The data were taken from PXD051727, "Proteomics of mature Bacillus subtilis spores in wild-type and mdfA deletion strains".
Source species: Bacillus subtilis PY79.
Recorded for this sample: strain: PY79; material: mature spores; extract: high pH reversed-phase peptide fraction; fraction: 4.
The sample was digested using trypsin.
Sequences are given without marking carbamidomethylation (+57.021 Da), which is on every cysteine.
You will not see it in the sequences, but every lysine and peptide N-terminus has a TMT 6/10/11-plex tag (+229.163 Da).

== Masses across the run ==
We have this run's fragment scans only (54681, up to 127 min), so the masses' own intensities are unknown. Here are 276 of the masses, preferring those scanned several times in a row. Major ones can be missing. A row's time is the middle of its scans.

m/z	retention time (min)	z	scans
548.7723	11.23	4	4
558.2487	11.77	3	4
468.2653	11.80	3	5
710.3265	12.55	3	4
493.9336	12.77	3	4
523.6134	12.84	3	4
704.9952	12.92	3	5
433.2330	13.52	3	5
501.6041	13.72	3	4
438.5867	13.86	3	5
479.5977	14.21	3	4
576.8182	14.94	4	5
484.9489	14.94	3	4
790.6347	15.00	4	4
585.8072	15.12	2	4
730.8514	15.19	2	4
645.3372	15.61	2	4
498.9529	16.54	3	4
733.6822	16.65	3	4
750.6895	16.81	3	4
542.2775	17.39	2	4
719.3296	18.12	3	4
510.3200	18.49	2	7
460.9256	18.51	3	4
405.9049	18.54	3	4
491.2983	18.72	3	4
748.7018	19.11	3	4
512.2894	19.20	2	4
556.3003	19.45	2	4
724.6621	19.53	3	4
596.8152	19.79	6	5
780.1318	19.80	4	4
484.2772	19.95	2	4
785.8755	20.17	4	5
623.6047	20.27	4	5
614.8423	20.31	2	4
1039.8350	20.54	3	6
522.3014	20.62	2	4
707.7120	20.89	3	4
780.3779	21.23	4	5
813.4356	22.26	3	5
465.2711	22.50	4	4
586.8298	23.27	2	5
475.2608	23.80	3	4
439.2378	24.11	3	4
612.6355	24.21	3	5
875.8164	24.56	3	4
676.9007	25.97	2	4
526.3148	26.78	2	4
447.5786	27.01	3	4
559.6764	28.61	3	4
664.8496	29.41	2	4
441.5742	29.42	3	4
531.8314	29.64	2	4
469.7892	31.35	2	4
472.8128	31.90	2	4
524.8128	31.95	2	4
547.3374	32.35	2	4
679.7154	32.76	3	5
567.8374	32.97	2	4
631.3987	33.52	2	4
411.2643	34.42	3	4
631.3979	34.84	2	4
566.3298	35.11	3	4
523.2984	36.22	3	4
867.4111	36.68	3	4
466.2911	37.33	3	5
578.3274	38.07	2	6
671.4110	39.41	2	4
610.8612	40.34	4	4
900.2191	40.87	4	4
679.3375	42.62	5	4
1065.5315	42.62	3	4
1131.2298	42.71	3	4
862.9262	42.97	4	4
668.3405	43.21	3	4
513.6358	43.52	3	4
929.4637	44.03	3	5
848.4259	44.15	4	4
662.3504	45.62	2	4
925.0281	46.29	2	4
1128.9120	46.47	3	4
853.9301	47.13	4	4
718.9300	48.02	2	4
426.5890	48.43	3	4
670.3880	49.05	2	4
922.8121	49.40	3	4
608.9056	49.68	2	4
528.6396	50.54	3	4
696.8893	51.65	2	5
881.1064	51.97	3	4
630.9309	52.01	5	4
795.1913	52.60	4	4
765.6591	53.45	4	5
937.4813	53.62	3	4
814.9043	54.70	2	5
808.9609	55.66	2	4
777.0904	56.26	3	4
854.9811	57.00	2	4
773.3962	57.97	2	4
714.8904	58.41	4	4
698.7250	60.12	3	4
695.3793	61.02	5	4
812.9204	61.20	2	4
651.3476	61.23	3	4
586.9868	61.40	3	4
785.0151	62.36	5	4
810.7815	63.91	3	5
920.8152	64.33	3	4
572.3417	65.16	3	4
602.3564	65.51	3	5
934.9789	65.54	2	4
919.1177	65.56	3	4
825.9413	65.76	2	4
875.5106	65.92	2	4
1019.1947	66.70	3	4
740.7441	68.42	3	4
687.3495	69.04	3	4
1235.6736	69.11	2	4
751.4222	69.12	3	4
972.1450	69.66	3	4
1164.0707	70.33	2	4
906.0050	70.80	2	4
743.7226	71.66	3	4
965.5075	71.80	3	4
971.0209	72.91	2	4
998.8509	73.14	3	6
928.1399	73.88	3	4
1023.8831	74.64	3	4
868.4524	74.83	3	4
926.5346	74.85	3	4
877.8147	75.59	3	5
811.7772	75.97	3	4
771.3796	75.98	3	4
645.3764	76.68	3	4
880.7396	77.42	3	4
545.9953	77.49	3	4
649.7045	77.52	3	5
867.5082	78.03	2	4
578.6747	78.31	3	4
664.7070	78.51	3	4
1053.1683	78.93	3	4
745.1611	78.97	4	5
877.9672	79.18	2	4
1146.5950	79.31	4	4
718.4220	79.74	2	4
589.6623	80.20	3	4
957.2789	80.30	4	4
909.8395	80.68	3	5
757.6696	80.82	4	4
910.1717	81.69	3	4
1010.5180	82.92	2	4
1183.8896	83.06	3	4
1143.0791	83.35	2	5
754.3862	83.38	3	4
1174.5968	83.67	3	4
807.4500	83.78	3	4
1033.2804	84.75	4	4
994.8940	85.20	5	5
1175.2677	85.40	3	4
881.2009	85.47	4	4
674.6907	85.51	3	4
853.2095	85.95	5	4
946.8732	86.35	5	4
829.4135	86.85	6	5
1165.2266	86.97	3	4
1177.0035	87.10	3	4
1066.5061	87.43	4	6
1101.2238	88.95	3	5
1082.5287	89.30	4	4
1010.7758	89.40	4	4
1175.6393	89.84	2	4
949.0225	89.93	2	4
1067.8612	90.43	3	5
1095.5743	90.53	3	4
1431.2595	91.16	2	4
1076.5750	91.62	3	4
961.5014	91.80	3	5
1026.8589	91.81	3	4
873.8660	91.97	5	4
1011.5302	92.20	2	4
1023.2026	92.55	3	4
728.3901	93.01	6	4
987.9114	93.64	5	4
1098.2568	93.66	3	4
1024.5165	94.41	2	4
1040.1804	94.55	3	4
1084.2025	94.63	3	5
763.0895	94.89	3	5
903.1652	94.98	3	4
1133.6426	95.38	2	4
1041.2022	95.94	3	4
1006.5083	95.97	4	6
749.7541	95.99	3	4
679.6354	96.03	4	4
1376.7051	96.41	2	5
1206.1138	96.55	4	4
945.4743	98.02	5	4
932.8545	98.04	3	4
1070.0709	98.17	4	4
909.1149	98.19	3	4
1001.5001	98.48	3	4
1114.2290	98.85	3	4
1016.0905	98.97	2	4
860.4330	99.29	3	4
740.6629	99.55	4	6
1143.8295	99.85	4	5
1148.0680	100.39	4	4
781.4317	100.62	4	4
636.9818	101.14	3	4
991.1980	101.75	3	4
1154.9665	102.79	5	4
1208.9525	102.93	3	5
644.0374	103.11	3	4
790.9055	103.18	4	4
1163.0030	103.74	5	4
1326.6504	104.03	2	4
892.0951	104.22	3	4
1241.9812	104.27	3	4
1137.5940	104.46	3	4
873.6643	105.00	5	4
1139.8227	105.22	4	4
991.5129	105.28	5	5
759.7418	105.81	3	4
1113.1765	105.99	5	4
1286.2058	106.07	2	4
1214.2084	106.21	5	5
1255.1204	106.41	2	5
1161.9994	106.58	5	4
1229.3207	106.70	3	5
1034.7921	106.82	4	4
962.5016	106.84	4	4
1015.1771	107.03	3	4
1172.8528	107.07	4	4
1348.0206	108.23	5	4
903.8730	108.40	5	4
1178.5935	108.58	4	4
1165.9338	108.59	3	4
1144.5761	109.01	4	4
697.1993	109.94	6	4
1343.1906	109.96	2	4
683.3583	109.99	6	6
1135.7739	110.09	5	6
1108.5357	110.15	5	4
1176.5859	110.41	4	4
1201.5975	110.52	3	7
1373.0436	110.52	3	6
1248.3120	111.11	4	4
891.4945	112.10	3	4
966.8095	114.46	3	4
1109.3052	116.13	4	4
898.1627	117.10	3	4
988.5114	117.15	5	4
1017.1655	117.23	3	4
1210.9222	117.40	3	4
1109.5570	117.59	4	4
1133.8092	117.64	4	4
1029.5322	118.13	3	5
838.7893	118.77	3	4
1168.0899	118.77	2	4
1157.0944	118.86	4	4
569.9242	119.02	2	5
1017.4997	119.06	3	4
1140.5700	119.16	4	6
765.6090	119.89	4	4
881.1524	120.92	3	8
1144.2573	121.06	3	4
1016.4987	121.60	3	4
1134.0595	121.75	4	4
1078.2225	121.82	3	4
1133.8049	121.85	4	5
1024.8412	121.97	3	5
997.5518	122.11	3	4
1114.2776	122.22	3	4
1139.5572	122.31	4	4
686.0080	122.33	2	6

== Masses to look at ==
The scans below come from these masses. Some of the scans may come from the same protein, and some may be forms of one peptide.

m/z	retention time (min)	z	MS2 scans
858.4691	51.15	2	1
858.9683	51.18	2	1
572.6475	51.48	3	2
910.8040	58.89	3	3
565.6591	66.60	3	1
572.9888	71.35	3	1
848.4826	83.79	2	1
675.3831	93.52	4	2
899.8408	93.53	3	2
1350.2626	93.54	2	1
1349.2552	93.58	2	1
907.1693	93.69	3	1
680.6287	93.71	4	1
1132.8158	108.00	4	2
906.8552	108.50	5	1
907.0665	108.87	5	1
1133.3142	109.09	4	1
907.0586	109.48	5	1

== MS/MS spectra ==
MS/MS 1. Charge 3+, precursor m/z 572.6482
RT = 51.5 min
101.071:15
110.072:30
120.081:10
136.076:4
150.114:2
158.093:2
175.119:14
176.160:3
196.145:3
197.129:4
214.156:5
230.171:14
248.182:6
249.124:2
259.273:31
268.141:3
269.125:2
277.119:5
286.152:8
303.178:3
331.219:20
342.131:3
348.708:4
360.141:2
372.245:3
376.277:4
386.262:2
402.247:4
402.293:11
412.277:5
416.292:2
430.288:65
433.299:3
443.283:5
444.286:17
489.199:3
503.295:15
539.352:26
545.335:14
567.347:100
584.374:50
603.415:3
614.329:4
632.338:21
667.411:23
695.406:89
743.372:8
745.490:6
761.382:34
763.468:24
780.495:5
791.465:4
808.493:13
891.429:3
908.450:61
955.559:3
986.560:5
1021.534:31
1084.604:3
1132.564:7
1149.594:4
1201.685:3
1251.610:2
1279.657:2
Matched peaks: 175.119 [y1 +R] | 303.178 [y2 +Q] | 402.247 [y3 +V] | 503.295 [y4 +T] | 632.338 [y5 +E] | 761.382 [y6 +E] | 908.450 [y7 +F] | 1021.534 [y8 +L] | 1149.594 [y9 +Q] | 331.219 [b1 +T] | 430.288 [b2 +V] | 567.347 [b3 +H] | 695.406 [b4 +Q] | 808.493 [b5 +L] | 955.559 [b6 +F] | 1084.604 [b7 +E] | 158.093 [y1-NH3] | 286.152 [y2-NH3] | 614.329 [y5-H2O] | 743.372 [y6-H2O] | 891.429 [y7-NH3] | 1132.564 [y9-NH3] | 412.277 [b2-H2O] | 791.465 [b5-NH3] | 402.293 [a2] | 539.352 [a3] | 667.411 [a4] | 780.495 [a5] | 249.124 [internal FE-CO] | 277.119 [internal FE] | 342.131 [internal EET-H2O] | 360.141 [internal EET] | 101.071 [imm. Q] | 110.072 [imm. H] | 120.081 [imm. F] | 230.171 [cleaved tag]
Candidate: TVHQLFEETVQR
Confidence: 99%

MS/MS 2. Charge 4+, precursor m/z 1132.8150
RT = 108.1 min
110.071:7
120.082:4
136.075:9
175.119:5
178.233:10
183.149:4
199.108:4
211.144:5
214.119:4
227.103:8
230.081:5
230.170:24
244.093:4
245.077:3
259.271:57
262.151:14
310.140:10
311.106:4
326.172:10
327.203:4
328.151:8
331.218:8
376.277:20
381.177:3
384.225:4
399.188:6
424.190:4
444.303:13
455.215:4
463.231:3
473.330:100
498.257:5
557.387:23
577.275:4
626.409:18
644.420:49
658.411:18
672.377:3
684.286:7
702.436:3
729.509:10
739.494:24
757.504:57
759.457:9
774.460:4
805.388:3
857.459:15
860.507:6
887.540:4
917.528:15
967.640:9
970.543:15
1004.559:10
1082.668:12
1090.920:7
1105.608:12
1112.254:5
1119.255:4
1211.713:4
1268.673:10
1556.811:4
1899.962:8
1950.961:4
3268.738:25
Matched peaks: 376.277 [y1 +K] | 473.330 [y2 +P] | 658.411 [y4 +GQ] | 759.457 [y5 +T] | 860.507 [y6 +T] | 917.528 [y7 +G] | 1004.559 [y8 +S] | 1105.608 [y9 +T] | 1268.673 [y10 +Y] | 331.218 [b1 +T] | 444.303 [b2 +I] | 557.387 [b3 +L] | 644.420 [b4 +S] | 757.504 [b5 +L] | 967.640 [b7 +PL] | 1082.668 [b8 +D] | 1211.713 [b9 +E] | 626.409 [b4-H2O] | 739.494 [b5-H2O] | 729.509 [a5] | 183.149 [internal LP-CO] | 199.108 [internal PE-CO] | 211.144 [internal LP] | 227.103 [internal PE] | 244.093 [internal EN] | 245.077 [internal DE] | 310.140 [internal PET-H2O] | 311.106 [internal YM(ox)] | 326.172 [internal PLD] | 328.151 [internal PET] | 399.188 [internal PETA] | 424.190 [internal YM(ox)I] | 455.215 [internal PLDE] | 498.257 [internal PETAV] | 684.286 [internal PLDEND] | 136.075 [imm. Y] | 230.170 [cleaved tag]
Candidate: TILSLPLDENDEGNPETAVTAENLAYM(ox)IYTSGTTGQPK
Confidence: 90%

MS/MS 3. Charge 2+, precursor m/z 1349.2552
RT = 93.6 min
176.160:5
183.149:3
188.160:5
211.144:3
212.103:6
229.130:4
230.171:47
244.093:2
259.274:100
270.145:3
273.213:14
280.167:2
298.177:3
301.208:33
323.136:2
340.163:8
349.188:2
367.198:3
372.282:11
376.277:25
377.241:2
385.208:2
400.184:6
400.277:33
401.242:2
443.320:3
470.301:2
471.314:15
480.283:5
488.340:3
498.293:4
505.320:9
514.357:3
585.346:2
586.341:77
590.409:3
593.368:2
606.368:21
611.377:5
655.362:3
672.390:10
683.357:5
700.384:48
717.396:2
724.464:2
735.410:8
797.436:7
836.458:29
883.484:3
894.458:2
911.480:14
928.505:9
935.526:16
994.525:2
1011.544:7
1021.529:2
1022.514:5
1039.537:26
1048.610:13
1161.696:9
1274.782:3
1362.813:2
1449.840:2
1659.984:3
Matched peaks: 376.277 [y1 +K] | 505.320 [y2 +E] | 606.368 [y3 +T] | 735.410 [y4 +E] | 836.458 [y5 +T] | 935.526 [y6 +V] | 1048.610 [y7 +L] | 1161.696 [y8 +L] | 1274.782 [y9 +L] | 301.208 [b1 +A] | 400.277 [b2 +V] | 471.314 [b3 +A] | 586.341 [b4 +D] | 700.384 [b5 +N] | 797.436 [b6 +P] | 911.480 [b7 +N] | 1039.537 [b8 +Q] | 717.396 [y4-H2O] | 683.357 [b5-NH3] | 894.458 [b7-NH3] | 1021.529 [b8-H2O] | 1022.514 [b8-NH3] | 273.213 [a1] | 372.282 [a2] | 443.320 [a3] | 672.390 [a5] | 883.484 [a7] | 1011.544 [a8] | 183.149 [internal PL-CO] | 211.144 [internal PL] | 212.103 [internal NP] | 280.167 [internal PLS-H2O] | 298.177 [internal PLS] | 340.163 [internal PNQ] | 385.208 [internal PLSS] | 400.184 [internal VADN] | 401.242 [internal LSSL] | 498.293 [internal PLSSL] | 611.377 [internal PLSSLL] | 230.171 [cleaved tag]
Candidate: AVADNPNQPLSSLLLVTETEK
Confidence: 99%

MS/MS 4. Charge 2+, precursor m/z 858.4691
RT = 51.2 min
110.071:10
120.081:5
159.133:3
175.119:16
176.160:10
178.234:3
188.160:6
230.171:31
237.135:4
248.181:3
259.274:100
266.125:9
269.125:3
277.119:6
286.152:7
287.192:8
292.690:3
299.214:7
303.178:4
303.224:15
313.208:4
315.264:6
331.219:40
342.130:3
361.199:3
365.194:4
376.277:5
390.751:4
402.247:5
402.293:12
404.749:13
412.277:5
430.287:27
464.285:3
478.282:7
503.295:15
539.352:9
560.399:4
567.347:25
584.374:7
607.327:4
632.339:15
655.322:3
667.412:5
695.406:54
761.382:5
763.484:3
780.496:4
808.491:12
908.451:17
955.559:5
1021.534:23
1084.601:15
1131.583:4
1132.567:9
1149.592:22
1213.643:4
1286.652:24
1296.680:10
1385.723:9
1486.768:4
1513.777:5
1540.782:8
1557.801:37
The same neutral mass as scan 1, in a different charge state and at about the same time. Recurring here: that scan's y2, y3, y4, y5, y6, y7, y8 and y9.
Matched peaks: 175.119 [y1 +R] | 303.178 [y2 +Q] | 402.247 [y3 +V] | 503.295 [y4 +T] | 632.339 [y5 +E] | 761.382 [y6 +E] | 908.451 [y7 +F] | 1021.534 [y8 +L] | 1149.592 [y9 +Q] | 1286.652 [y10 +H] | 1385.723 [y11 +V] | 331.219 [b1 +T] | 430.287 [b2 +V] | 567.347 [b3 +H] | 695.406 [b4 +Q] | 808.491 [b5 +L] | 955.559 [b6 +F] | 478.282 [b6++] | 1084.601 [b7 +E] | 1213.643 [b8 +E] | 607.327 [b8++] | 286.152 [y2-NH3] | 1131.583 [y9-H2O] | 1132.567 [y9-NH3] | 412.277 [b2-H2O] | 1296.680 [b9-H2O] | 303.224 [a1] | 402.293 [a2] | 539.352 [a3] | 667.412 [a4] | 780.496 [a5] | 237.135 [internal VH] | 266.125 [internal HQ] | 277.119 [internal FE] | 365.194 [internal VHQ] | 110.071 [imm. H] | 120.081 [imm. F] | 230.171 [cleaved tag]
Candidate: TVHQLFEETVQR
Confidence: 99%

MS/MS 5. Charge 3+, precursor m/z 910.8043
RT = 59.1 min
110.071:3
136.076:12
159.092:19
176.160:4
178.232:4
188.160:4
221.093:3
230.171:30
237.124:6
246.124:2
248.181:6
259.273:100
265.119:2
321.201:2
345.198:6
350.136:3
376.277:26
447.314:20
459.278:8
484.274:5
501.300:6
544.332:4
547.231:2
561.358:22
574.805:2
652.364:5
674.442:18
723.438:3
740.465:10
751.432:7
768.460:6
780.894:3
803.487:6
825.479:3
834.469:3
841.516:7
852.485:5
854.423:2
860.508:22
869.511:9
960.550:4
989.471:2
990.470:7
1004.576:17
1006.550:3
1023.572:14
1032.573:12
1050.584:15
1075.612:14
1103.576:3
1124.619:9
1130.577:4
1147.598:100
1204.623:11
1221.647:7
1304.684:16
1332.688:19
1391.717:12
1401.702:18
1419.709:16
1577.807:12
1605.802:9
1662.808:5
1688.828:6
Matched peaks: 376.277 [y1 +K] | 447.314 [y2 +A] | 561.358 [y3 +N] | 674.442 [y4 +L] | 803.487 [y5 +E] | 860.508 [y6 +G] | 1023.572 [y7 +Y] | 1124.619 [y8 +T] | 345.198 [b1 +D] | 501.300 [b2 +R] | 768.460 [b5 +PAV] | 869.511 [b6 +T] | 1032.573 [b7 +Y] | 1147.598 [b8 +N(deam)] | 1204.623 [b9 +G] | 1332.688 [b10 +Q] | 1419.709 [b11 +S] | 1605.802 [b12 +W] | 544.332 [y3-NH3] | 1006.550 [y7-NH3] | 484.274 [b2-NH3] | 652.364 [b4-NH3] | 751.432 [b5-NH3] | 852.485 [b6-NH3] | 1130.577 [b8-NH3] | 1401.702 [b11-H2O] | 1688.828 [b13-H2O] | 740.465 [a5] | 841.516 [a6] | 1004.576 [a7] | 1304.684 [a10] | 1391.717 [a11] | 1577.807 [a12] | 221.093 [internal YG] | 237.124 [internal TY-CO] | 265.119 [internal TY] | 350.136 [internal YGE] | 136.076 [imm. Y] | 159.092 [imm. W] | 230.171 [cleaved tag]
Candidate: DRPAVTYN(deam)GQSWTYGELNAK selected as M+1
Confidence: 90%

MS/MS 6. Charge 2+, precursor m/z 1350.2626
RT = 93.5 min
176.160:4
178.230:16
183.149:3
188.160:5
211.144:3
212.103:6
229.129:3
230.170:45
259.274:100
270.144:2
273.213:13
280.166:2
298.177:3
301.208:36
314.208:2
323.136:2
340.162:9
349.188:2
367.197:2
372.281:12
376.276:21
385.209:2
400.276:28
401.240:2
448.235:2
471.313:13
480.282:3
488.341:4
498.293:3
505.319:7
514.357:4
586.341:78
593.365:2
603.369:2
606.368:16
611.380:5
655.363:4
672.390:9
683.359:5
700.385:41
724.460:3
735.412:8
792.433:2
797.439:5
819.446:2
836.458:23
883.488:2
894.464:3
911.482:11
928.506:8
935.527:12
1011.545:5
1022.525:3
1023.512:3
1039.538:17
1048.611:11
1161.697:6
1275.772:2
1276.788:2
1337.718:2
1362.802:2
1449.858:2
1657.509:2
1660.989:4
Matched peaks: 376.276 [y1 +K] | 505.319 [y2 +E] | 606.368 [y3 +T] | 735.412 [y4 +E] | 836.458 [y5 +T] | 935.527 [y6 +V] | 1048.611 [y7 +L] | 1161.697 [y8 +L] | 301.208 [b1 +A] | 400.276 [b2 +V] | 471.313 [b3 +A] | 586.341 [b4 +D] | 700.385 [b5 +N] | 797.439 [b6 +P] | 911.482 [b7 +N] | 1039.538 [b8 +Q] | 683.359 [b5-NH3] | 273.213 [a1] | 372.281 [a2] | 672.390 [a5] | 883.488 [a7] | 1011.545 [a8] | 183.149 [internal PL-CO] | 211.144 [internal PL] | 212.103 [internal NP] | 280.166 [internal PLS-H2O] | 298.177 [internal PLS] | 314.208 [internal SLL] | 340.162 [internal PNQ] | 385.209 [internal PLSS] | 401.240 [internal LSSL] | 498.293 [internal PLSSL] | 611.380 [internal PLSSLL] | 230.170 [cleaved tag]
Candidate: AVADNPNQPLSSLLLVTETEK selected as M+2
Confidence: 99%

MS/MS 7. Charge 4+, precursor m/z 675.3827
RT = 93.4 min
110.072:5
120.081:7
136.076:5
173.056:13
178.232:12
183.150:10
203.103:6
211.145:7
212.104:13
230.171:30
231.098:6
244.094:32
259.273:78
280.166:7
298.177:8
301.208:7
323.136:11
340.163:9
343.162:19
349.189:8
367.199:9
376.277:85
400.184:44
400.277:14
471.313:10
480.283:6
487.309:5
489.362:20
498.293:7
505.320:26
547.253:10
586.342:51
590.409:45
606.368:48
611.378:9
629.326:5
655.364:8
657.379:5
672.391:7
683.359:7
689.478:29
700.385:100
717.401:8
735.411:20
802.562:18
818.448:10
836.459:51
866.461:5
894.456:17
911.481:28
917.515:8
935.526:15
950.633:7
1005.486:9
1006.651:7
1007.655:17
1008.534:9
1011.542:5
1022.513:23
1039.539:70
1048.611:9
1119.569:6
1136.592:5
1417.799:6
Matched peaks: 376.277 [y1 +K] | 505.320 [y2 +E] | 606.368 [y3 +T] | 735.411 [y4 +E] | 836.459 [y5 +T] | 935.526 [y6 +V] | 1048.611 [y7 +L] | 301.208 [b1 +A] | 400.277 [b2 +V] | 471.313 [b3 +A] | 586.342 [b4 +D] | 700.385 [b5 +N] | 911.481 [b7 +PN] | 1039.539 [b8 +Q] | 1136.592 [b9 +P] | 487.309 [y2-H2O] | 717.401 [y4-H2O] | 818.448 [y5-H2O] | 917.515 [y6-H2O] | 683.359 [b5-NH3] | 894.456 [b7-NH3] | 1022.513 [b8-NH3] | 1119.569 [b9-NH3] | 672.391 [a5] | 1011.542 [a8] | 183.150 [internal PL-CO] | 203.103 [internal TE-CO] | 211.145 [internal PL] | 212.104 [internal NP] | 231.098 [internal TE] | 280.166 [internal PLS-H2O] | 298.177 [internal PLS] | 340.163 [internal PNQ] | 400.184 [internal VADN] | 498.293 [internal PLSSL] | 611.378 [internal PLSSLL] | 230.171 [cleaved tag]
Candidate: AVADNPNQPLSSLLLVTETEK selected as M+1
Confidence: 99%

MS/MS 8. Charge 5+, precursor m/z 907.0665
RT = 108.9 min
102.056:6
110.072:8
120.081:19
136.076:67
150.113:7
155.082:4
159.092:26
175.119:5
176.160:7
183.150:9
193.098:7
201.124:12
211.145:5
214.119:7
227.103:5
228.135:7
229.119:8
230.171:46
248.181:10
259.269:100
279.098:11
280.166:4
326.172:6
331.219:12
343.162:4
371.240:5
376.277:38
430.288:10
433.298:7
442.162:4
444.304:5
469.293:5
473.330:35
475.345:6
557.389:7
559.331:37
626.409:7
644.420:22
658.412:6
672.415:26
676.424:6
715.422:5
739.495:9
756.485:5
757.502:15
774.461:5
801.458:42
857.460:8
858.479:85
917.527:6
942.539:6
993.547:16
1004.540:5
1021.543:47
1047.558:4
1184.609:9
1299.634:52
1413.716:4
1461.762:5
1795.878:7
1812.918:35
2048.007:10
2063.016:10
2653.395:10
Matched peaks: 376.277 [y1 +K] | 473.330 [y2 +P] | 658.412 [y4 +GQ] | 917.527 [y7 +GTT] | 331.219 [b1 +T] | 444.304 [b2 +I] | 557.389 [b3 +L] | 644.420 [b4 +S] | 757.502 [b5 +L] | 626.409 [b4-H2O] | 739.495 [b5-H2O] | 326.172 [internal PLD] | 102.056 [imm. E] | 136.076 [imm. Y] | 230.171 [cleaved tag]
Candidate: TILSLPLDENDEGNPETAVTAENLAYM(ox)IYTSGTTGQPK selected as M+3
Confidence: 70%
Lower-ranked matches: TILSLPLDEN(deam)DEGNPETAVTAENLAYM(ox)IYTSGTTGQPK selected as M+2 5%; TILSLPLDENDEGNPETAVTAEN(deam)LAYM(ox)IYTSGTTGQPK selected as M+2 5%; TILSLPLDENDEGN(deam)PETAVTAENLAYM(ox)IYTSGTTGQPK selected as M+2 5%
Either deamidation, or the instrument picked a heavier isotope.

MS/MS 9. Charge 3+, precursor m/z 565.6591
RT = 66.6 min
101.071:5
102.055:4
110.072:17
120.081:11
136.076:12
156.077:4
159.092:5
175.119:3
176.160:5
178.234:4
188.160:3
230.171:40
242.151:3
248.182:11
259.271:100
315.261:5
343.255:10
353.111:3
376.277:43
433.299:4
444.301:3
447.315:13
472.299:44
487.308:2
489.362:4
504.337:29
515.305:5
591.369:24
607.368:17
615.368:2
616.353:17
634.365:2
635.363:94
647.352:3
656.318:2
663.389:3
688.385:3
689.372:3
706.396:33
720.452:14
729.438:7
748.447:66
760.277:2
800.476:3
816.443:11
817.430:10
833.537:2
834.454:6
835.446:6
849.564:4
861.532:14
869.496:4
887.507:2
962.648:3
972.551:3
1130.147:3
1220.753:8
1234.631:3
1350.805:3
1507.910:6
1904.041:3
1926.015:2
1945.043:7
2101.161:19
Matched peaks: 376.277 [y1 +K] | 447.315 [y2 +A] | 504.337 [y3 +G] | 591.369 [y4 +S] | 706.396 [y5 +D] | 834.454 [y6 +Q] | 343.255 [b1 +I] | 472.299 [b2 +E] | 635.363 [b3 +Y] | 748.447 [b4 +I] | 861.532 [b5 +L] | 487.308 [y3-NH3] | 688.385 [y5-H2O] | 689.372 [y5-NH3] | 816.443 [y6-H2O] | 817.430 [y6-NH3] | 315.261 [a1] | 444.301 [a2] | 607.368 [a3] | 720.452 [a4] | 833.537 [a5] | 242.151 [internal LQ] | 101.071 [imm. Q] | 102.055 [imm. E] | 136.076 [imm. Y] | 230.171 [cleaved tag]
Candidate: IEYILQDSGAK
Confidence: 90%

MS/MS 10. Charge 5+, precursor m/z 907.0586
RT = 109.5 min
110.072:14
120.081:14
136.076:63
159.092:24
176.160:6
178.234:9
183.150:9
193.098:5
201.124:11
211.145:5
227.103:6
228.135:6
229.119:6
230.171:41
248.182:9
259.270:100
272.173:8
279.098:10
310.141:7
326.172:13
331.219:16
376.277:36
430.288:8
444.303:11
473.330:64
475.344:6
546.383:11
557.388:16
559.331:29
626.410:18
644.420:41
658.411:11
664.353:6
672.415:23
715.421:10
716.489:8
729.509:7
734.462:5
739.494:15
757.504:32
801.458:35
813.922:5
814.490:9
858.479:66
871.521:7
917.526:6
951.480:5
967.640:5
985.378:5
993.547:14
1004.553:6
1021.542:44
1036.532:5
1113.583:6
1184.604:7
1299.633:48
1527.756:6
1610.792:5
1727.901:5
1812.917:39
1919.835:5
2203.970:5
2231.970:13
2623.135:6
Matched peaks: 376.277 [y1 +K] | 473.330 [y2 +P] | 658.411 [y4 +GQ] | 917.526 [y7 +GTT] | 1004.553 [y8 +S] | 331.219 [b1 +T] | 444.303 [b2 +I] | 557.388 [b3 +L] | 644.420 [b4 +S] | 757.504 [b5 +L] | 967.640 [b7 +PL] | 626.410 [b4-H2O] | 739.494 [b5-H2O] | 729.509 [a5] | 326.172 [internal PLD] | 136.076 [imm. Y] | 230.171 [cleaved tag]
Candidate: TILSLPLDENDEGNPETAVTAEN(deam)LAYM(ox)IYTSGTTGQPK selected as M+2
Confidence: 25%
Lower-ranked matches: TILSLPLDENDEGN(deam)PETAVTAENLAYM(ox)IYTSGTTGQPK selected as M+2 25%; TILSLPLDENDEGNPETAVTAENLAYM(ox)IYTSGTTGQPK selected as M+3 25%; TILSLPLDEN(deam)DEGNPETAVTAENLAYM(ox)IYTSGTTGQPK selected as M+2 10%
Either deamidation, or the instrument picked a heavier isotope.

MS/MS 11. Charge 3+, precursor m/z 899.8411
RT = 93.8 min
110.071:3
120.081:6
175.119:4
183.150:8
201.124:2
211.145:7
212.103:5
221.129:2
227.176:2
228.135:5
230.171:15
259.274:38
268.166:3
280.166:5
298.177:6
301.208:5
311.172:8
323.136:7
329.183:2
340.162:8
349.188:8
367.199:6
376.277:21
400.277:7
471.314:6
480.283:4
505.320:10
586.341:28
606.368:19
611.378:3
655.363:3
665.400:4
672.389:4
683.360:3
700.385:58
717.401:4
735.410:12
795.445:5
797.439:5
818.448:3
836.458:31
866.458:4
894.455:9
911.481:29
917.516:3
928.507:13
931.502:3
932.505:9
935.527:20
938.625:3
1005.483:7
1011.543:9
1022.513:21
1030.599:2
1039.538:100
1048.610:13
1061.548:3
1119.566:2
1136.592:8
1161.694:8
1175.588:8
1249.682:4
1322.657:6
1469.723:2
Same neutral mass as scan 3, in a different charge state and at about the same time. The peaks in common include scan 3's y1, y2, y3, y4, y5, y6, y7 and y8.
Matched peaks: 376.277 [y1 +K] | 505.320 [y2 +E] | 606.368 [y3 +T] | 735.410 [y4 +E] | 836.458 [y5 +T] | 935.527 [y6 +V] | 1048.610 [y7 +L] | 1161.694 [y8 +L] | 301.208 [b1 +A] | 400.277 [b2 +V] | 471.314 [b3 +A] | 586.341 [b4 +D] | 700.385 [b5 +N] | 797.439 [b6 +P] | 911.481 [b7 +N] | 1039.538 [b8 +Q] | 1136.592 [b9 +P] | 1249.682 [b10 +L] | 717.401 [y4-H2O] | 818.448 [y5-H2O] | 917.516 [y6-H2O] | 1030.599 [y7-H2O] | 683.360 [b5-NH3] | 894.455 [b7-NH3] | 1022.513 [b8-NH3] | 1119.566 [b9-NH3] | 672.389 [a5] | 1011.543 [a8] | 183.150 [internal PL-CO] | 201.124 [internal LS] | 211.145 [internal PL] | 212.103 [internal NP] | 227.176 [internal LL] | 280.166 [internal PLS-H2O] | 298.177 [internal PLS] | 340.162 [internal PNQ] | 611.378 [internal PLSSLL] | 230.171 [cleaved tag]
Candidate: AVADNPNQPLSSLLLVTETEK
Confidence: 99%

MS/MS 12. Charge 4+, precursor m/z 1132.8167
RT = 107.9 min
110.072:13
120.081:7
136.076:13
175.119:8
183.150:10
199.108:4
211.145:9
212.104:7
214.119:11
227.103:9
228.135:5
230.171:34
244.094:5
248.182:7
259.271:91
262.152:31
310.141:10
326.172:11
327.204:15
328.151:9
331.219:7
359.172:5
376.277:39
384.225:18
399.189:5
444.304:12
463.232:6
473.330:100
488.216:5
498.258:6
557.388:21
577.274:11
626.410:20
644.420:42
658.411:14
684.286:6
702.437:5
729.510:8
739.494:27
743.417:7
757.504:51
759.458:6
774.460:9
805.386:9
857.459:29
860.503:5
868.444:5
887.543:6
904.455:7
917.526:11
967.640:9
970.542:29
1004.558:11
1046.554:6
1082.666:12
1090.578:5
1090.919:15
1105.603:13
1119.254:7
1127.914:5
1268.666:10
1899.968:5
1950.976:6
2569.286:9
Same precursor as scan 2 and at about the same time. Recurring here: scan 2's y2, y4, y5, y6, y7, y8, y9 and y10.
Matched peaks: 376.277 [y1 +K] | 473.330 [y2 +P] | 658.411 [y4 +GQ] | 759.458 [y5 +T] | 860.503 [y6 +T] | 917.526 [y7 +G] | 1004.558 [y8 +S] | 1105.603 [y9 +T] | 1268.666 [y10 +Y] | 331.219 [b1 +T] | 444.304 [b2 +I] | 557.388 [b3 +L] | 644.420 [b4 +S] | 757.504 [b5 +L] | 967.640 [b7 +PL] | 1082.666 [b8 +D] | 626.410 [b4-H2O] | 739.494 [b5-H2O] | 729.510 [a5] | 183.150 [internal LP-CO] | 199.108 [internal PE-CO] | 211.145 [internal LP] | 212.104 [internal NP] | 227.103 [internal PE] | 228.135 [internal NL] | 244.094 [internal EN] | 310.141 [internal PET-H2O] | 326.172 [internal PLD] | 328.151 [internal PET] | 399.189 [internal PETA] | 498.258 [internal PETAV] | 684.286 [internal PLDEND] | 136.076 [imm. Y] | 230.171 [cleaved tag]
Candidate: TILSLPLDENDEGNPETAVTAENLAYM(ox)IYTSGTTGQPK
Confidence: 90%

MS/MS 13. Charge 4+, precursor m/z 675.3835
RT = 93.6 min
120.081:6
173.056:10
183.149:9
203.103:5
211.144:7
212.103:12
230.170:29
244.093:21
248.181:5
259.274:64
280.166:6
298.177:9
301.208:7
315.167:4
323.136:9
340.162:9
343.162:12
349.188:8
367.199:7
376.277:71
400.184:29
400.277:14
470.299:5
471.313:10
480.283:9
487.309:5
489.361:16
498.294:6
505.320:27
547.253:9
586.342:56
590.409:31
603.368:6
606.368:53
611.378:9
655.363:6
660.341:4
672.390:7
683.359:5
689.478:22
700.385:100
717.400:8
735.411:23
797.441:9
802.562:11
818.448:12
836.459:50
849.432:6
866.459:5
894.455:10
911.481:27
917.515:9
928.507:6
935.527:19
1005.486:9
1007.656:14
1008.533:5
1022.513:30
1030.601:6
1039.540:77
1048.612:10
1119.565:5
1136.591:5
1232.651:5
Matched peaks: 376.277 [y1 +K] | 505.320 [y2 +E] | 606.368 [y3 +T] | 735.411 [y4 +E] | 836.459 [y5 +T] | 935.527 [y6 +V] | 1048.612 [y7 +L] | 301.208 [b1 +A] | 400.277 [b2 +V] | 471.313 [b3 +A] | 586.342 [b4 +D] | 700.385 [b5 +N] | 797.441 [b6 +P] | 911.481 [b7 +N] | 1039.540 [b8 +Q] | 1136.591 [b9 +P] | 487.309 [y2-H2O] | 717.400 [y4-H2O] | 818.448 [y5-H2O] | 917.515 [y6-H2O] | 1030.601 [y7-H2O] | 683.359 [b5-NH3] | 894.455 [b7-NH3] | 1022.513 [b8-NH3] | 1119.565 [b9-NH3] | 1232.651 [b10-NH3] | 672.390 [a5] | 183.149 [internal PL-CO] | 211.144 [internal PL] | 212.103 [internal NP] | 280.166 [internal PLS-H2O] | 298.177 [internal PLS] | 340.162 [internal PNQ] | 400.184 [internal VADN] | 498.294 [internal PLSSL] | 611.378 [internal PLSSLL] | 230.170 [cleaved tag]
Candidate: AVADNPNQPLSSLLLVTETEK selected as M+1
Confidence: 99%

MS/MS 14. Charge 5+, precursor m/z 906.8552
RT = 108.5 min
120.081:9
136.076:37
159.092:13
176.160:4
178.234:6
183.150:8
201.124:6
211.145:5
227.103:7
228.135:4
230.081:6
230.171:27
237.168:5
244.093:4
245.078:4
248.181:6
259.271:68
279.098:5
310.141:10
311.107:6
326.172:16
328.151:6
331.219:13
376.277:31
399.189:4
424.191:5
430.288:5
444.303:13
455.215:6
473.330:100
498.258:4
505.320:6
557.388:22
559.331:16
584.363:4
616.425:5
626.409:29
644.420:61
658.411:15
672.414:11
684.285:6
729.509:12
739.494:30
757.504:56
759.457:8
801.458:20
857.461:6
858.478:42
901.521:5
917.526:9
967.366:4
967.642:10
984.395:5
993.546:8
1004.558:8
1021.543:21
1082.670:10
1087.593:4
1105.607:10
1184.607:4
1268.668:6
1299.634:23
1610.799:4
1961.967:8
Matched peaks: 376.277 [y1 +K] | 473.330 [y2 +P] | 237.168 [y2++] | 658.411 [y4 +GQ] | 759.457 [y5 +T] | 917.526 [y7 +GT] | 1004.558 [y8 +S] | 1105.607 [y9 +T] | 1268.668 [y10 +Y] | 331.219 [b1 +T] | 444.303 [b2 +I] | 557.388 [b3 +L] | 644.420 [b4 +S] | 757.504 [b5 +L] | 967.642 [b7 +PL] | 1082.670 [b8 +D] | 584.363 [y3-NH3] | 1087.593 [y9-H2O] | 626.409 [b4-H2O] | 739.494 [b5-H2O] | 616.425 [a4] | 729.509 [a5] | 183.150 [internal LP-CO] | 201.124 [internal LS] | 211.145 [internal LP] | 227.103 [internal PE] | 228.135 [internal NL] | 244.093 [internal EN] | 245.078 [internal DE] | 310.141 [internal PET-H2O] | 311.107 [internal YM(ox)] | 326.172 [internal PLD] | 328.151 [internal PET] | 399.189 [internal PETA] | 424.191 [internal YM(ox)I] | 455.215 [internal PLDE] | 498.258 [internal PETAV] | 684.285 [internal PLDEND] | 136.076 [imm. Y] | 230.171 [cleaved tag]
Candidate: TILSLPLDENDEGN(deam)PETAVTAENLAYM(ox)IYTSGTTGQPK selected as M+1
Confidence: 25%
Lower-ranked matches: TILSLPLDENDEGNPETAVTAEN(deam)LAYM(ox)IYTSGTTGQPK selected as M+1 20%; TILSLPLDEN(deam)DEGNPETAVTAEN(deam)LAYM(ox)IYTSGTTGQPK 15%; TILSLPLDEN(deam)DEGN(deam)PETAVTAENLAYM(ox)IYTSGTTGQPK 15%

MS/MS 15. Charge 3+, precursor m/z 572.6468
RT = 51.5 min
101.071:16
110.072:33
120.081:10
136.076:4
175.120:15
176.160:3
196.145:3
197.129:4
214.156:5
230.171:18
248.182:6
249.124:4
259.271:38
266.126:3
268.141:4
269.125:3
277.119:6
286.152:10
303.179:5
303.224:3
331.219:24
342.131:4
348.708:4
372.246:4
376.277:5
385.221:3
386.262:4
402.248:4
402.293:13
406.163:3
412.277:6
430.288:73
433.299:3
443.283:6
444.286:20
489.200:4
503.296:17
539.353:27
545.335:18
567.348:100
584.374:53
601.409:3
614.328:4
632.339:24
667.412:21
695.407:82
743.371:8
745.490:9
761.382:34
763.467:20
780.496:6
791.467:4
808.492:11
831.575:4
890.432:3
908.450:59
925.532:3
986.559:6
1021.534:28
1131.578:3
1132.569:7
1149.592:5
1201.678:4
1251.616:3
The same precursor as scan 1 and at about the same time. Shared peaks include scan 1's y2, y3, y4, y5, y6, y7, y8 and y9.
Matched peaks: 175.120 [y1 +R] | 303.179 [y2 +Q] | 402.248 [y3 +V] | 503.296 [y4 +T] | 632.339 [y5 +E] | 761.382 [y6 +E] | 908.450 [y7 +F] | 1021.534 [y8 +L] | 1149.592 [y9 +Q] | 331.219 [b1 +T] | 430.288 [b2 +V] | 567.348 [b3 +H] | 695.407 [b4 +Q] | 808.492 [b5 +L] | 286.152 [y2-NH3] | 385.221 [y3-NH3] | 614.328 [y5-H2O] | 743.371 [y6-H2O] | 890.432 [y7-H2O] | 1131.578 [y9-H2O] | 1132.569 [y9-NH3] | 412.277 [b2-H2O] | 791.467 [b5-NH3] | 303.224 [a1] | 402.293 [a2] | 539.353 [a3] | 667.412 [a4] | 780.496 [a5] | 249.124 [internal FE-CO] | 266.126 [internal HQ] | 277.119 [internal FE] | 406.163 [internal FEE] | 101.071 [imm. Q] | 110.072 [imm. H] | 120.081 [imm. F] | 230.171 [cleaved tag]
Candidate: TVHQLFEETVQR
Confidence: 99%

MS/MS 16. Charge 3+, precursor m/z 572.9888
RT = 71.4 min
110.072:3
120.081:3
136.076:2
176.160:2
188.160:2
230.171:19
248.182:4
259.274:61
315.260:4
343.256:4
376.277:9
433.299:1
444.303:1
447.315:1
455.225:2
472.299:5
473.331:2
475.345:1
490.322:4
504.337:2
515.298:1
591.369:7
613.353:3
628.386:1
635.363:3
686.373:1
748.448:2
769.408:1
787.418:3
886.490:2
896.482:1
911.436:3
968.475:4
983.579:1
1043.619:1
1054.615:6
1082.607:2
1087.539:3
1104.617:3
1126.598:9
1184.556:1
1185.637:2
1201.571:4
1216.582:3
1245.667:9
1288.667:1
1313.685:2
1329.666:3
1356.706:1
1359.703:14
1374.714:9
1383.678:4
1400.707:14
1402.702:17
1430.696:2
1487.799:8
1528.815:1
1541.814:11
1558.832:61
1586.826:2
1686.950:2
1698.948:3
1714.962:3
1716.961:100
Against scan 9, the neutral mass is about 21.99 Da heavier. The peaks in common include that scan's b1, b2, b3, b4, y1, y2, y3 and y4.
Matched peaks: 376.277 [y1 +K] | 447.315 [y2 +A] | 504.337 [y3 +G] | 591.369 [y4 +S] | 1082.607 [y8] | 1245.667 [y9 +Y] | 1374.714 [y10 +E] | 343.256 [b1 +I] | 472.299 [b2 +E] | 635.363 [b3 +Y] | 748.448 [b4 +I] | 1126.598 [b7 +LQD(na)] | 1356.706 [y10-H2O] | 315.260 [a1] | 444.303 [a2] | 1716.961 [precursor] | 136.076 [imm. Y] | 230.171 [cleaved tag]
Candidate: IEYILQDSGAK, carrying a sodium ion in place of a proton (+21.982 Da) at an undetermined site
Confidence: 90%

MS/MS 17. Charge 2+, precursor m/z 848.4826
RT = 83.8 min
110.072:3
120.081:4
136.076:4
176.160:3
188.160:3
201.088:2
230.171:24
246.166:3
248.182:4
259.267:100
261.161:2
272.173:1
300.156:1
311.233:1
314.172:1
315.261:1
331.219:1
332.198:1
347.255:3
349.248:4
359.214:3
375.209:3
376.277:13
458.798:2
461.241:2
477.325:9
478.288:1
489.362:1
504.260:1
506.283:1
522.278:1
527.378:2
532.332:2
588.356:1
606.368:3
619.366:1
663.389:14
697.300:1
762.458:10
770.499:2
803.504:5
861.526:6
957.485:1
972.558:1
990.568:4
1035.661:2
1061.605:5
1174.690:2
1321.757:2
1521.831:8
Matched peaks: 376.277 [y1 +K] | 1061.605 [y8] | 861.526 [b5] | 990.568 [b6 +Q(deam)] | 972.558 [b6-H2O] | 315.261 [a1] | 136.076 [imm. Y] | 230.171 [cleaved tag]
Candidate: IEYILQ(deam)DSGAK
Confidence: 55%
Lower-ranked matches: EKSGTETEK 5%
Another sequence also explains some of the peaks.

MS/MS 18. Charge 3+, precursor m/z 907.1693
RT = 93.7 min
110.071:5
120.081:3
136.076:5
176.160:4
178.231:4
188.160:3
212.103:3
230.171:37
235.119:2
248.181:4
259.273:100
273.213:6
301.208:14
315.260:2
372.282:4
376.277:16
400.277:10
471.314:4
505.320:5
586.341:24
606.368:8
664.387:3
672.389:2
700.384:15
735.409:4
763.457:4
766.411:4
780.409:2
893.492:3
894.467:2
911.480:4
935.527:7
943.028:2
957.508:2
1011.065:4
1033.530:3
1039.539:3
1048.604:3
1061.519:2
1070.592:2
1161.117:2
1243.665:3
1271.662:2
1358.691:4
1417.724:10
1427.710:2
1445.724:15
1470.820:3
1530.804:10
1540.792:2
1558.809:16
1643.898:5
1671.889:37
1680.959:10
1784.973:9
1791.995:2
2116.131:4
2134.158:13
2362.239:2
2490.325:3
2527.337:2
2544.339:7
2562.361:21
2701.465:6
Matched peaks: no assignments
Candidate: not identified

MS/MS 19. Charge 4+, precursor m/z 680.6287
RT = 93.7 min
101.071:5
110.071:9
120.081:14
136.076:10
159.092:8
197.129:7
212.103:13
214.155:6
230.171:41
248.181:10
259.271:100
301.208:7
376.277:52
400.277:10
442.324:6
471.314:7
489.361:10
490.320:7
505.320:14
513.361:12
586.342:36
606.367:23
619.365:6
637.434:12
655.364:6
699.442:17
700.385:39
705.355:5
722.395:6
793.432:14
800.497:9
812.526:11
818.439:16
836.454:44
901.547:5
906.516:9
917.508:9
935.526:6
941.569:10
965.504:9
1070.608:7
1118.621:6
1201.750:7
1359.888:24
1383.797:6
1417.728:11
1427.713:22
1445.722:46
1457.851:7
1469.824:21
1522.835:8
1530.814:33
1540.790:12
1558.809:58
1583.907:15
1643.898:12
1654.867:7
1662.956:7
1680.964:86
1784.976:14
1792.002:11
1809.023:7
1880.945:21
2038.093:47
Matched peaks: no assignments
Candidate: unassigned

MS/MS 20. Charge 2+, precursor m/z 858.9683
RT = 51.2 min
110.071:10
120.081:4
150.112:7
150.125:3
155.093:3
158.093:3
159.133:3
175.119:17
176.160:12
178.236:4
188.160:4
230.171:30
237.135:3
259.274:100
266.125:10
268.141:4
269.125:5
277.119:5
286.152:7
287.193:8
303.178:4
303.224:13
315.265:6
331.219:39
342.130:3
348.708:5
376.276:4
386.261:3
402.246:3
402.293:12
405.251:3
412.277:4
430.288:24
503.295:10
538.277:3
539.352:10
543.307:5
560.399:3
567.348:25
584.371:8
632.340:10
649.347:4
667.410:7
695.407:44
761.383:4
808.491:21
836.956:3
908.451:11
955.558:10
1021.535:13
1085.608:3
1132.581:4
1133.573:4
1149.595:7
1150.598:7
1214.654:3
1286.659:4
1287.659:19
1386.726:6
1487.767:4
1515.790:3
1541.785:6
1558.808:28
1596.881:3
Matched peaks: 175.119 [y1 +R] | 303.178 [y2 +Q] | 402.246 [y3 +V] | 503.295 [y4 +T] | 632.340 [y5 +E] | 761.383 [y6 +E] | 908.451 [y7 +F] | 1021.535 [y8 +L] | 1149.595 [y9 +Q] | 1286.659 [y10 +H] | 331.219 [b1 +T] | 430.288 [b2 +V] | 567.348 [b3 +H] | 695.407 [b4 +Q] | 808.491 [b5 +L] | 955.558 [b6 +F] | 158.093 [y1-NH3] | 286.152 [y2-NH3] | 412.277 [b2-H2O] | 303.224 [a1] | 402.293 [a2] | 539.352 [a3] | 667.410 [a4] | 237.135 [internal VH] | 266.125 [internal HQ] | 277.119 [internal FE] | 110.071 [imm. H] | 120.081 [imm. F] | 230.171 [cleaved tag] | 1150.598 [y9 13C] | 1287.659 [y10 13C]
Candidate: TVHQLFEETVQR selected as M+1
Confidence: 99%

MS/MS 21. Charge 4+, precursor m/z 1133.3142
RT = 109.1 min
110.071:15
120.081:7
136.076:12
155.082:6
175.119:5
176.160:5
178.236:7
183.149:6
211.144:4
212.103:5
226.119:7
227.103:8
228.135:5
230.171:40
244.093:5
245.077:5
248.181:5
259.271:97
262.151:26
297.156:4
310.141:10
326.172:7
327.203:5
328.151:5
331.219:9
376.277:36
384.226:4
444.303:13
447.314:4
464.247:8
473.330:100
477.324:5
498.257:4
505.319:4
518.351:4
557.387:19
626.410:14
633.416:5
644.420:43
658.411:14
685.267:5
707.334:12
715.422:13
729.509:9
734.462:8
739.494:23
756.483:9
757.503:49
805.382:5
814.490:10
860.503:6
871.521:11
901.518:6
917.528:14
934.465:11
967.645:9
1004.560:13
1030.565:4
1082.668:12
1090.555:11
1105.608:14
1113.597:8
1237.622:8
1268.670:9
Matched peaks: 376.277 [y1 +K] | 473.330 [y2 +P] | 658.411 [y4 +GQ] | 860.503 [y6 +TT] | 917.528 [y7 +G] | 1004.560 [y8 +S] | 1105.608 [y9 +T] | 1268.670 [y10 +Y] | 331.219 [b1 +T] | 444.303 [b2 +I] | 557.387 [b3 +L] | 644.420 [b4 +S] | 757.503 [b5 +L] | 967.645 [b7 +PL] | 1082.668 [b8 +D] | 626.410 [b4-H2O] | 739.494 [b5-H2O] | 729.509 [a5] | 183.149 [internal LP-CO] | 211.144 [internal LP] | 226.119 [internal QP] | 227.103 [internal PE] | 228.135 [internal NL] | 244.093 [internal EN] | 245.077 [internal DE] | 310.141 [internal PET-H2O] | 326.172 [internal PLD] | 328.151 [internal PET] | 498.257 [internal PETAV] | 685.267 [internal PLDEN(deam)D] | 136.076 [imm. Y] | 230.171 [cleaved tag]
Candidate: TILSLPLDEN(deam)DEGN(deam)PETAVTAENLAYM(ox)IYTSGTTGQPK
Confidence: 25%
Lower-ranked matches: TILSLPLDEN(deam)DEGNPETAVTAEN(deam)LAYM(ox)IYTSGTTGQPK 20%; TILSLPLDENDEGN(deam)PETAVTAEN(deam)LAYM(ox)IYTSGTTGQPK 20%; TILSLPLDEN(deam)DEGNPETAVTAENLAYM(ox)IYTSGTTGQPK selected as M+1 10%

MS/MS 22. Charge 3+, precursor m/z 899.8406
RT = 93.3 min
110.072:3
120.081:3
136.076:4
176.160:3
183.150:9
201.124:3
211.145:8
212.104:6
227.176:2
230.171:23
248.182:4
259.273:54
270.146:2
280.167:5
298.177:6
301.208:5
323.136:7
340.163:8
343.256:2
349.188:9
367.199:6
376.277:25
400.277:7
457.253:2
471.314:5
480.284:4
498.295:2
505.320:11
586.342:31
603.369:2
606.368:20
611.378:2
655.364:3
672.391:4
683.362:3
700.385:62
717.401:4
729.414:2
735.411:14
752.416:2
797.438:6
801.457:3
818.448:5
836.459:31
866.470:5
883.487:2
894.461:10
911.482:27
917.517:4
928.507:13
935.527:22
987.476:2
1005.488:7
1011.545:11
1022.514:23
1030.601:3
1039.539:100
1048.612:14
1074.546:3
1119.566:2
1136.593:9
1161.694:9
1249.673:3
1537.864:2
The same precursor as scan 11. Shared peaks include that scan's y1, y2, y3, y4, y5, y6, y7 and y8.
Matched peaks: 376.277 [y1 +K] | 505.320 [y2 +E] | 606.368 [y3 +T] | 735.411 [y4 +E] | 836.459 [y5 +T] | 935.527 [y6 +V] | 1048.612 [y7 +L] | 1161.694 [y8 +L] | 301.208 [b1 +A] | 400.277 [b2 +V] | 471.314 [b3 +A] | 586.342 [b4 +D] | 700.385 [b5 +N] | 797.438 [b6 +P] | 911.482 [b7 +N] | 1039.539 [b8 +Q] | 1136.593 [b9 +P] | 1249.673 [b10 +L] | 717.401 [y4-H2O] | 818.448 [y5-H2O] | 917.517 [y6-H2O] | 1030.601 [y7-H2O] | 683.362 [b5-NH3] | 894.461 [b7-NH3] | 1022.514 [b8-NH3] | 1119.566 [b9-NH3] | 672.391 [a5] | 883.487 [a7] | 1011.545 [a8] | 183.150 [internal PL-CO] | 201.124 [internal LS] | 211.145 [internal PL] | 212.104 [internal NP] | 227.176 [internal LL] | 280.167 [internal PLS-H2O] | 298.177 [internal PLS] | 340.163 [internal PNQ] | 498.295 [internal PLSSL] | 611.378 [internal PLSSLL] | 230.171 [cleaved tag]
Candidate: AVADNPNQPLSSLLLVTETEK
Confidence: 99%

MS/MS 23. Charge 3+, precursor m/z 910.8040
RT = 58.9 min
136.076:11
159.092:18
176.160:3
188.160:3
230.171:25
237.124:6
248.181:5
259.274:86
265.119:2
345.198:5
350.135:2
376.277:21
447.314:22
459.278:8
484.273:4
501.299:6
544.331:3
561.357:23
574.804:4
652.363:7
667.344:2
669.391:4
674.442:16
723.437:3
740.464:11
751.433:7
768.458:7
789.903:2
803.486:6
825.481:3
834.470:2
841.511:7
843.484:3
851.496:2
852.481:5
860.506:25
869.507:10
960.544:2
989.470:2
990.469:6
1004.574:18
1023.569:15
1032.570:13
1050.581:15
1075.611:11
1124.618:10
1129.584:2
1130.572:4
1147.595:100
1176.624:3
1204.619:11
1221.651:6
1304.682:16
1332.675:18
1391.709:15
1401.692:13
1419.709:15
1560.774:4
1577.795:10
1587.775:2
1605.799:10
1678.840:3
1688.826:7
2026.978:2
Matched peaks: 376.277 [y1 +K] | 447.314 [y2 +A] | 561.357 [y3 +N] | 674.442 [y4 +L] | 803.486 [y5 +E] | 860.506 [y6 +G] | 1023.569 [y7 +Y] | 1124.618 [y8 +T] | 345.198 [b1 +D] | 501.299 [b2 +R] | 669.391 [b4 +PA] | 768.458 [b5 +V] | 869.507 [b6 +T] | 1032.570 [b7 +Y] | 1147.595 [b8 +N(deam)] | 1204.619 [b9 +G] | 1332.675 [b10 +Q] | 1419.709 [b11 +S] | 1605.799 [b12 +W] | 544.331 [y3-NH3] | 843.484 [y6-NH3] | 484.273 [b2-NH3] | 652.363 [b4-NH3] | 751.433 [b5-NH3] | 851.496 [b6-H2O] | 852.481 [b6-NH3] | 1129.584 [b8-H2O] | 1130.572 [b8-NH3] | 1401.692 [b11-H2O] | 1587.775 [b12-H2O] | 1688.826 [b13-H2O] | 740.464 [a5] | 841.511 [a6] | 1004.574 [a7] | 1176.624 [a9] | 1304.682 [a10] | 1391.709 [a11] | 1577.795 [a12] | 237.124 [internal TY-CO] | 265.119 [internal TY] | 350.135 [internal YGE] | 136.076 [imm. Y] | 159.092 [imm. W] | 230.171 [cleaved tag]
Candidate: DRPAVTYN(deam)GQSWTYGELNAK selected as M+1
Confidence: 90%

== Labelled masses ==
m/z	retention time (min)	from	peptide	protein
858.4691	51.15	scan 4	TVHQLFEETVQR	srfAB
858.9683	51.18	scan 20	TVHQLFEETVQR selected as M+1	srfAB
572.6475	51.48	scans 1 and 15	TVHQLFEETVQR	srfAB
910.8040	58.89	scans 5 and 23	DRPAVTYN(deam)GQSWTYGELNAK selected as M+1	srfAB (or a close relative)
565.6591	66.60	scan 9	IEYILQDSGAK	srfAB (or a close relative)
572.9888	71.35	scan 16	IEYILQDSGAK with a sodium ion in place of a proton (+21.982 Da); the site is not settled	srfAB (or a close relative)
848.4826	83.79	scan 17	IEYILQ(deam)DSGAK (uncertain)	srfAB (or a close relative), if the peptide is right
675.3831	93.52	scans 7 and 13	AVADNPNQPLSSLLLVTETEK selected as M+1	srfAB
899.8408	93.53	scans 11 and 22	AVADNPNQPLSSLLLVTETEK	srfAB
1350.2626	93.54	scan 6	AVADNPNQPLSSLLLVTETEK selected as M+2	srfAB
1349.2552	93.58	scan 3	AVADNPNQPLSSLLLVTETEK	srfAB
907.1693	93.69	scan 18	unknown	-
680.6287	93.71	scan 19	unknown	-
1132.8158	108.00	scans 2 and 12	TILSLPLDENDEGNPETAVTAENLAYM(ox)IYTSGTTGQPK	srfAB
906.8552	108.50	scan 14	TILSLPLDENDEGN(deam)PETAVTAENLAYM(ox)IYTSGTTGQPK selected as M+1 (only a guess)	srfAB, if the peptide is right
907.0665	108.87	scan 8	TILSLPLDENDEGNPETAVTAENLAYM(ox)IYTSGTTGQPK selected as M+3 (uncertain)	srfAB
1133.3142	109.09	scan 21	TILSLPLDEN(deam)DEGN(deam)PETAVTAENLAYM(ox)IYTSGTTGQPK (only a guess)	srfAB, if the peptide is right
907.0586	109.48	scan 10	TILSLPLDENDEGNPETAVTAEN(deam)LAYM(ox)IYTSGTTGQPK selected as M+2 (uncertain)	srfAB

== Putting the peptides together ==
- Scans 1, 2, 3, 4, 5, 6, 7, 8, 9, 10, 11, 12, 13, 15, 16, 20, 22 and 23: 5 peptides of Surfactin synthase subunit 2 (srfAB, Q04747). These scans cover residues 2503-2523, 2542-2553, 2556-2575, 2630-2640 and 2666-2703 of its 3583 residues. 2 of the peptides could also come from a close relative. Scans 14, 17 and 21 may belong here too.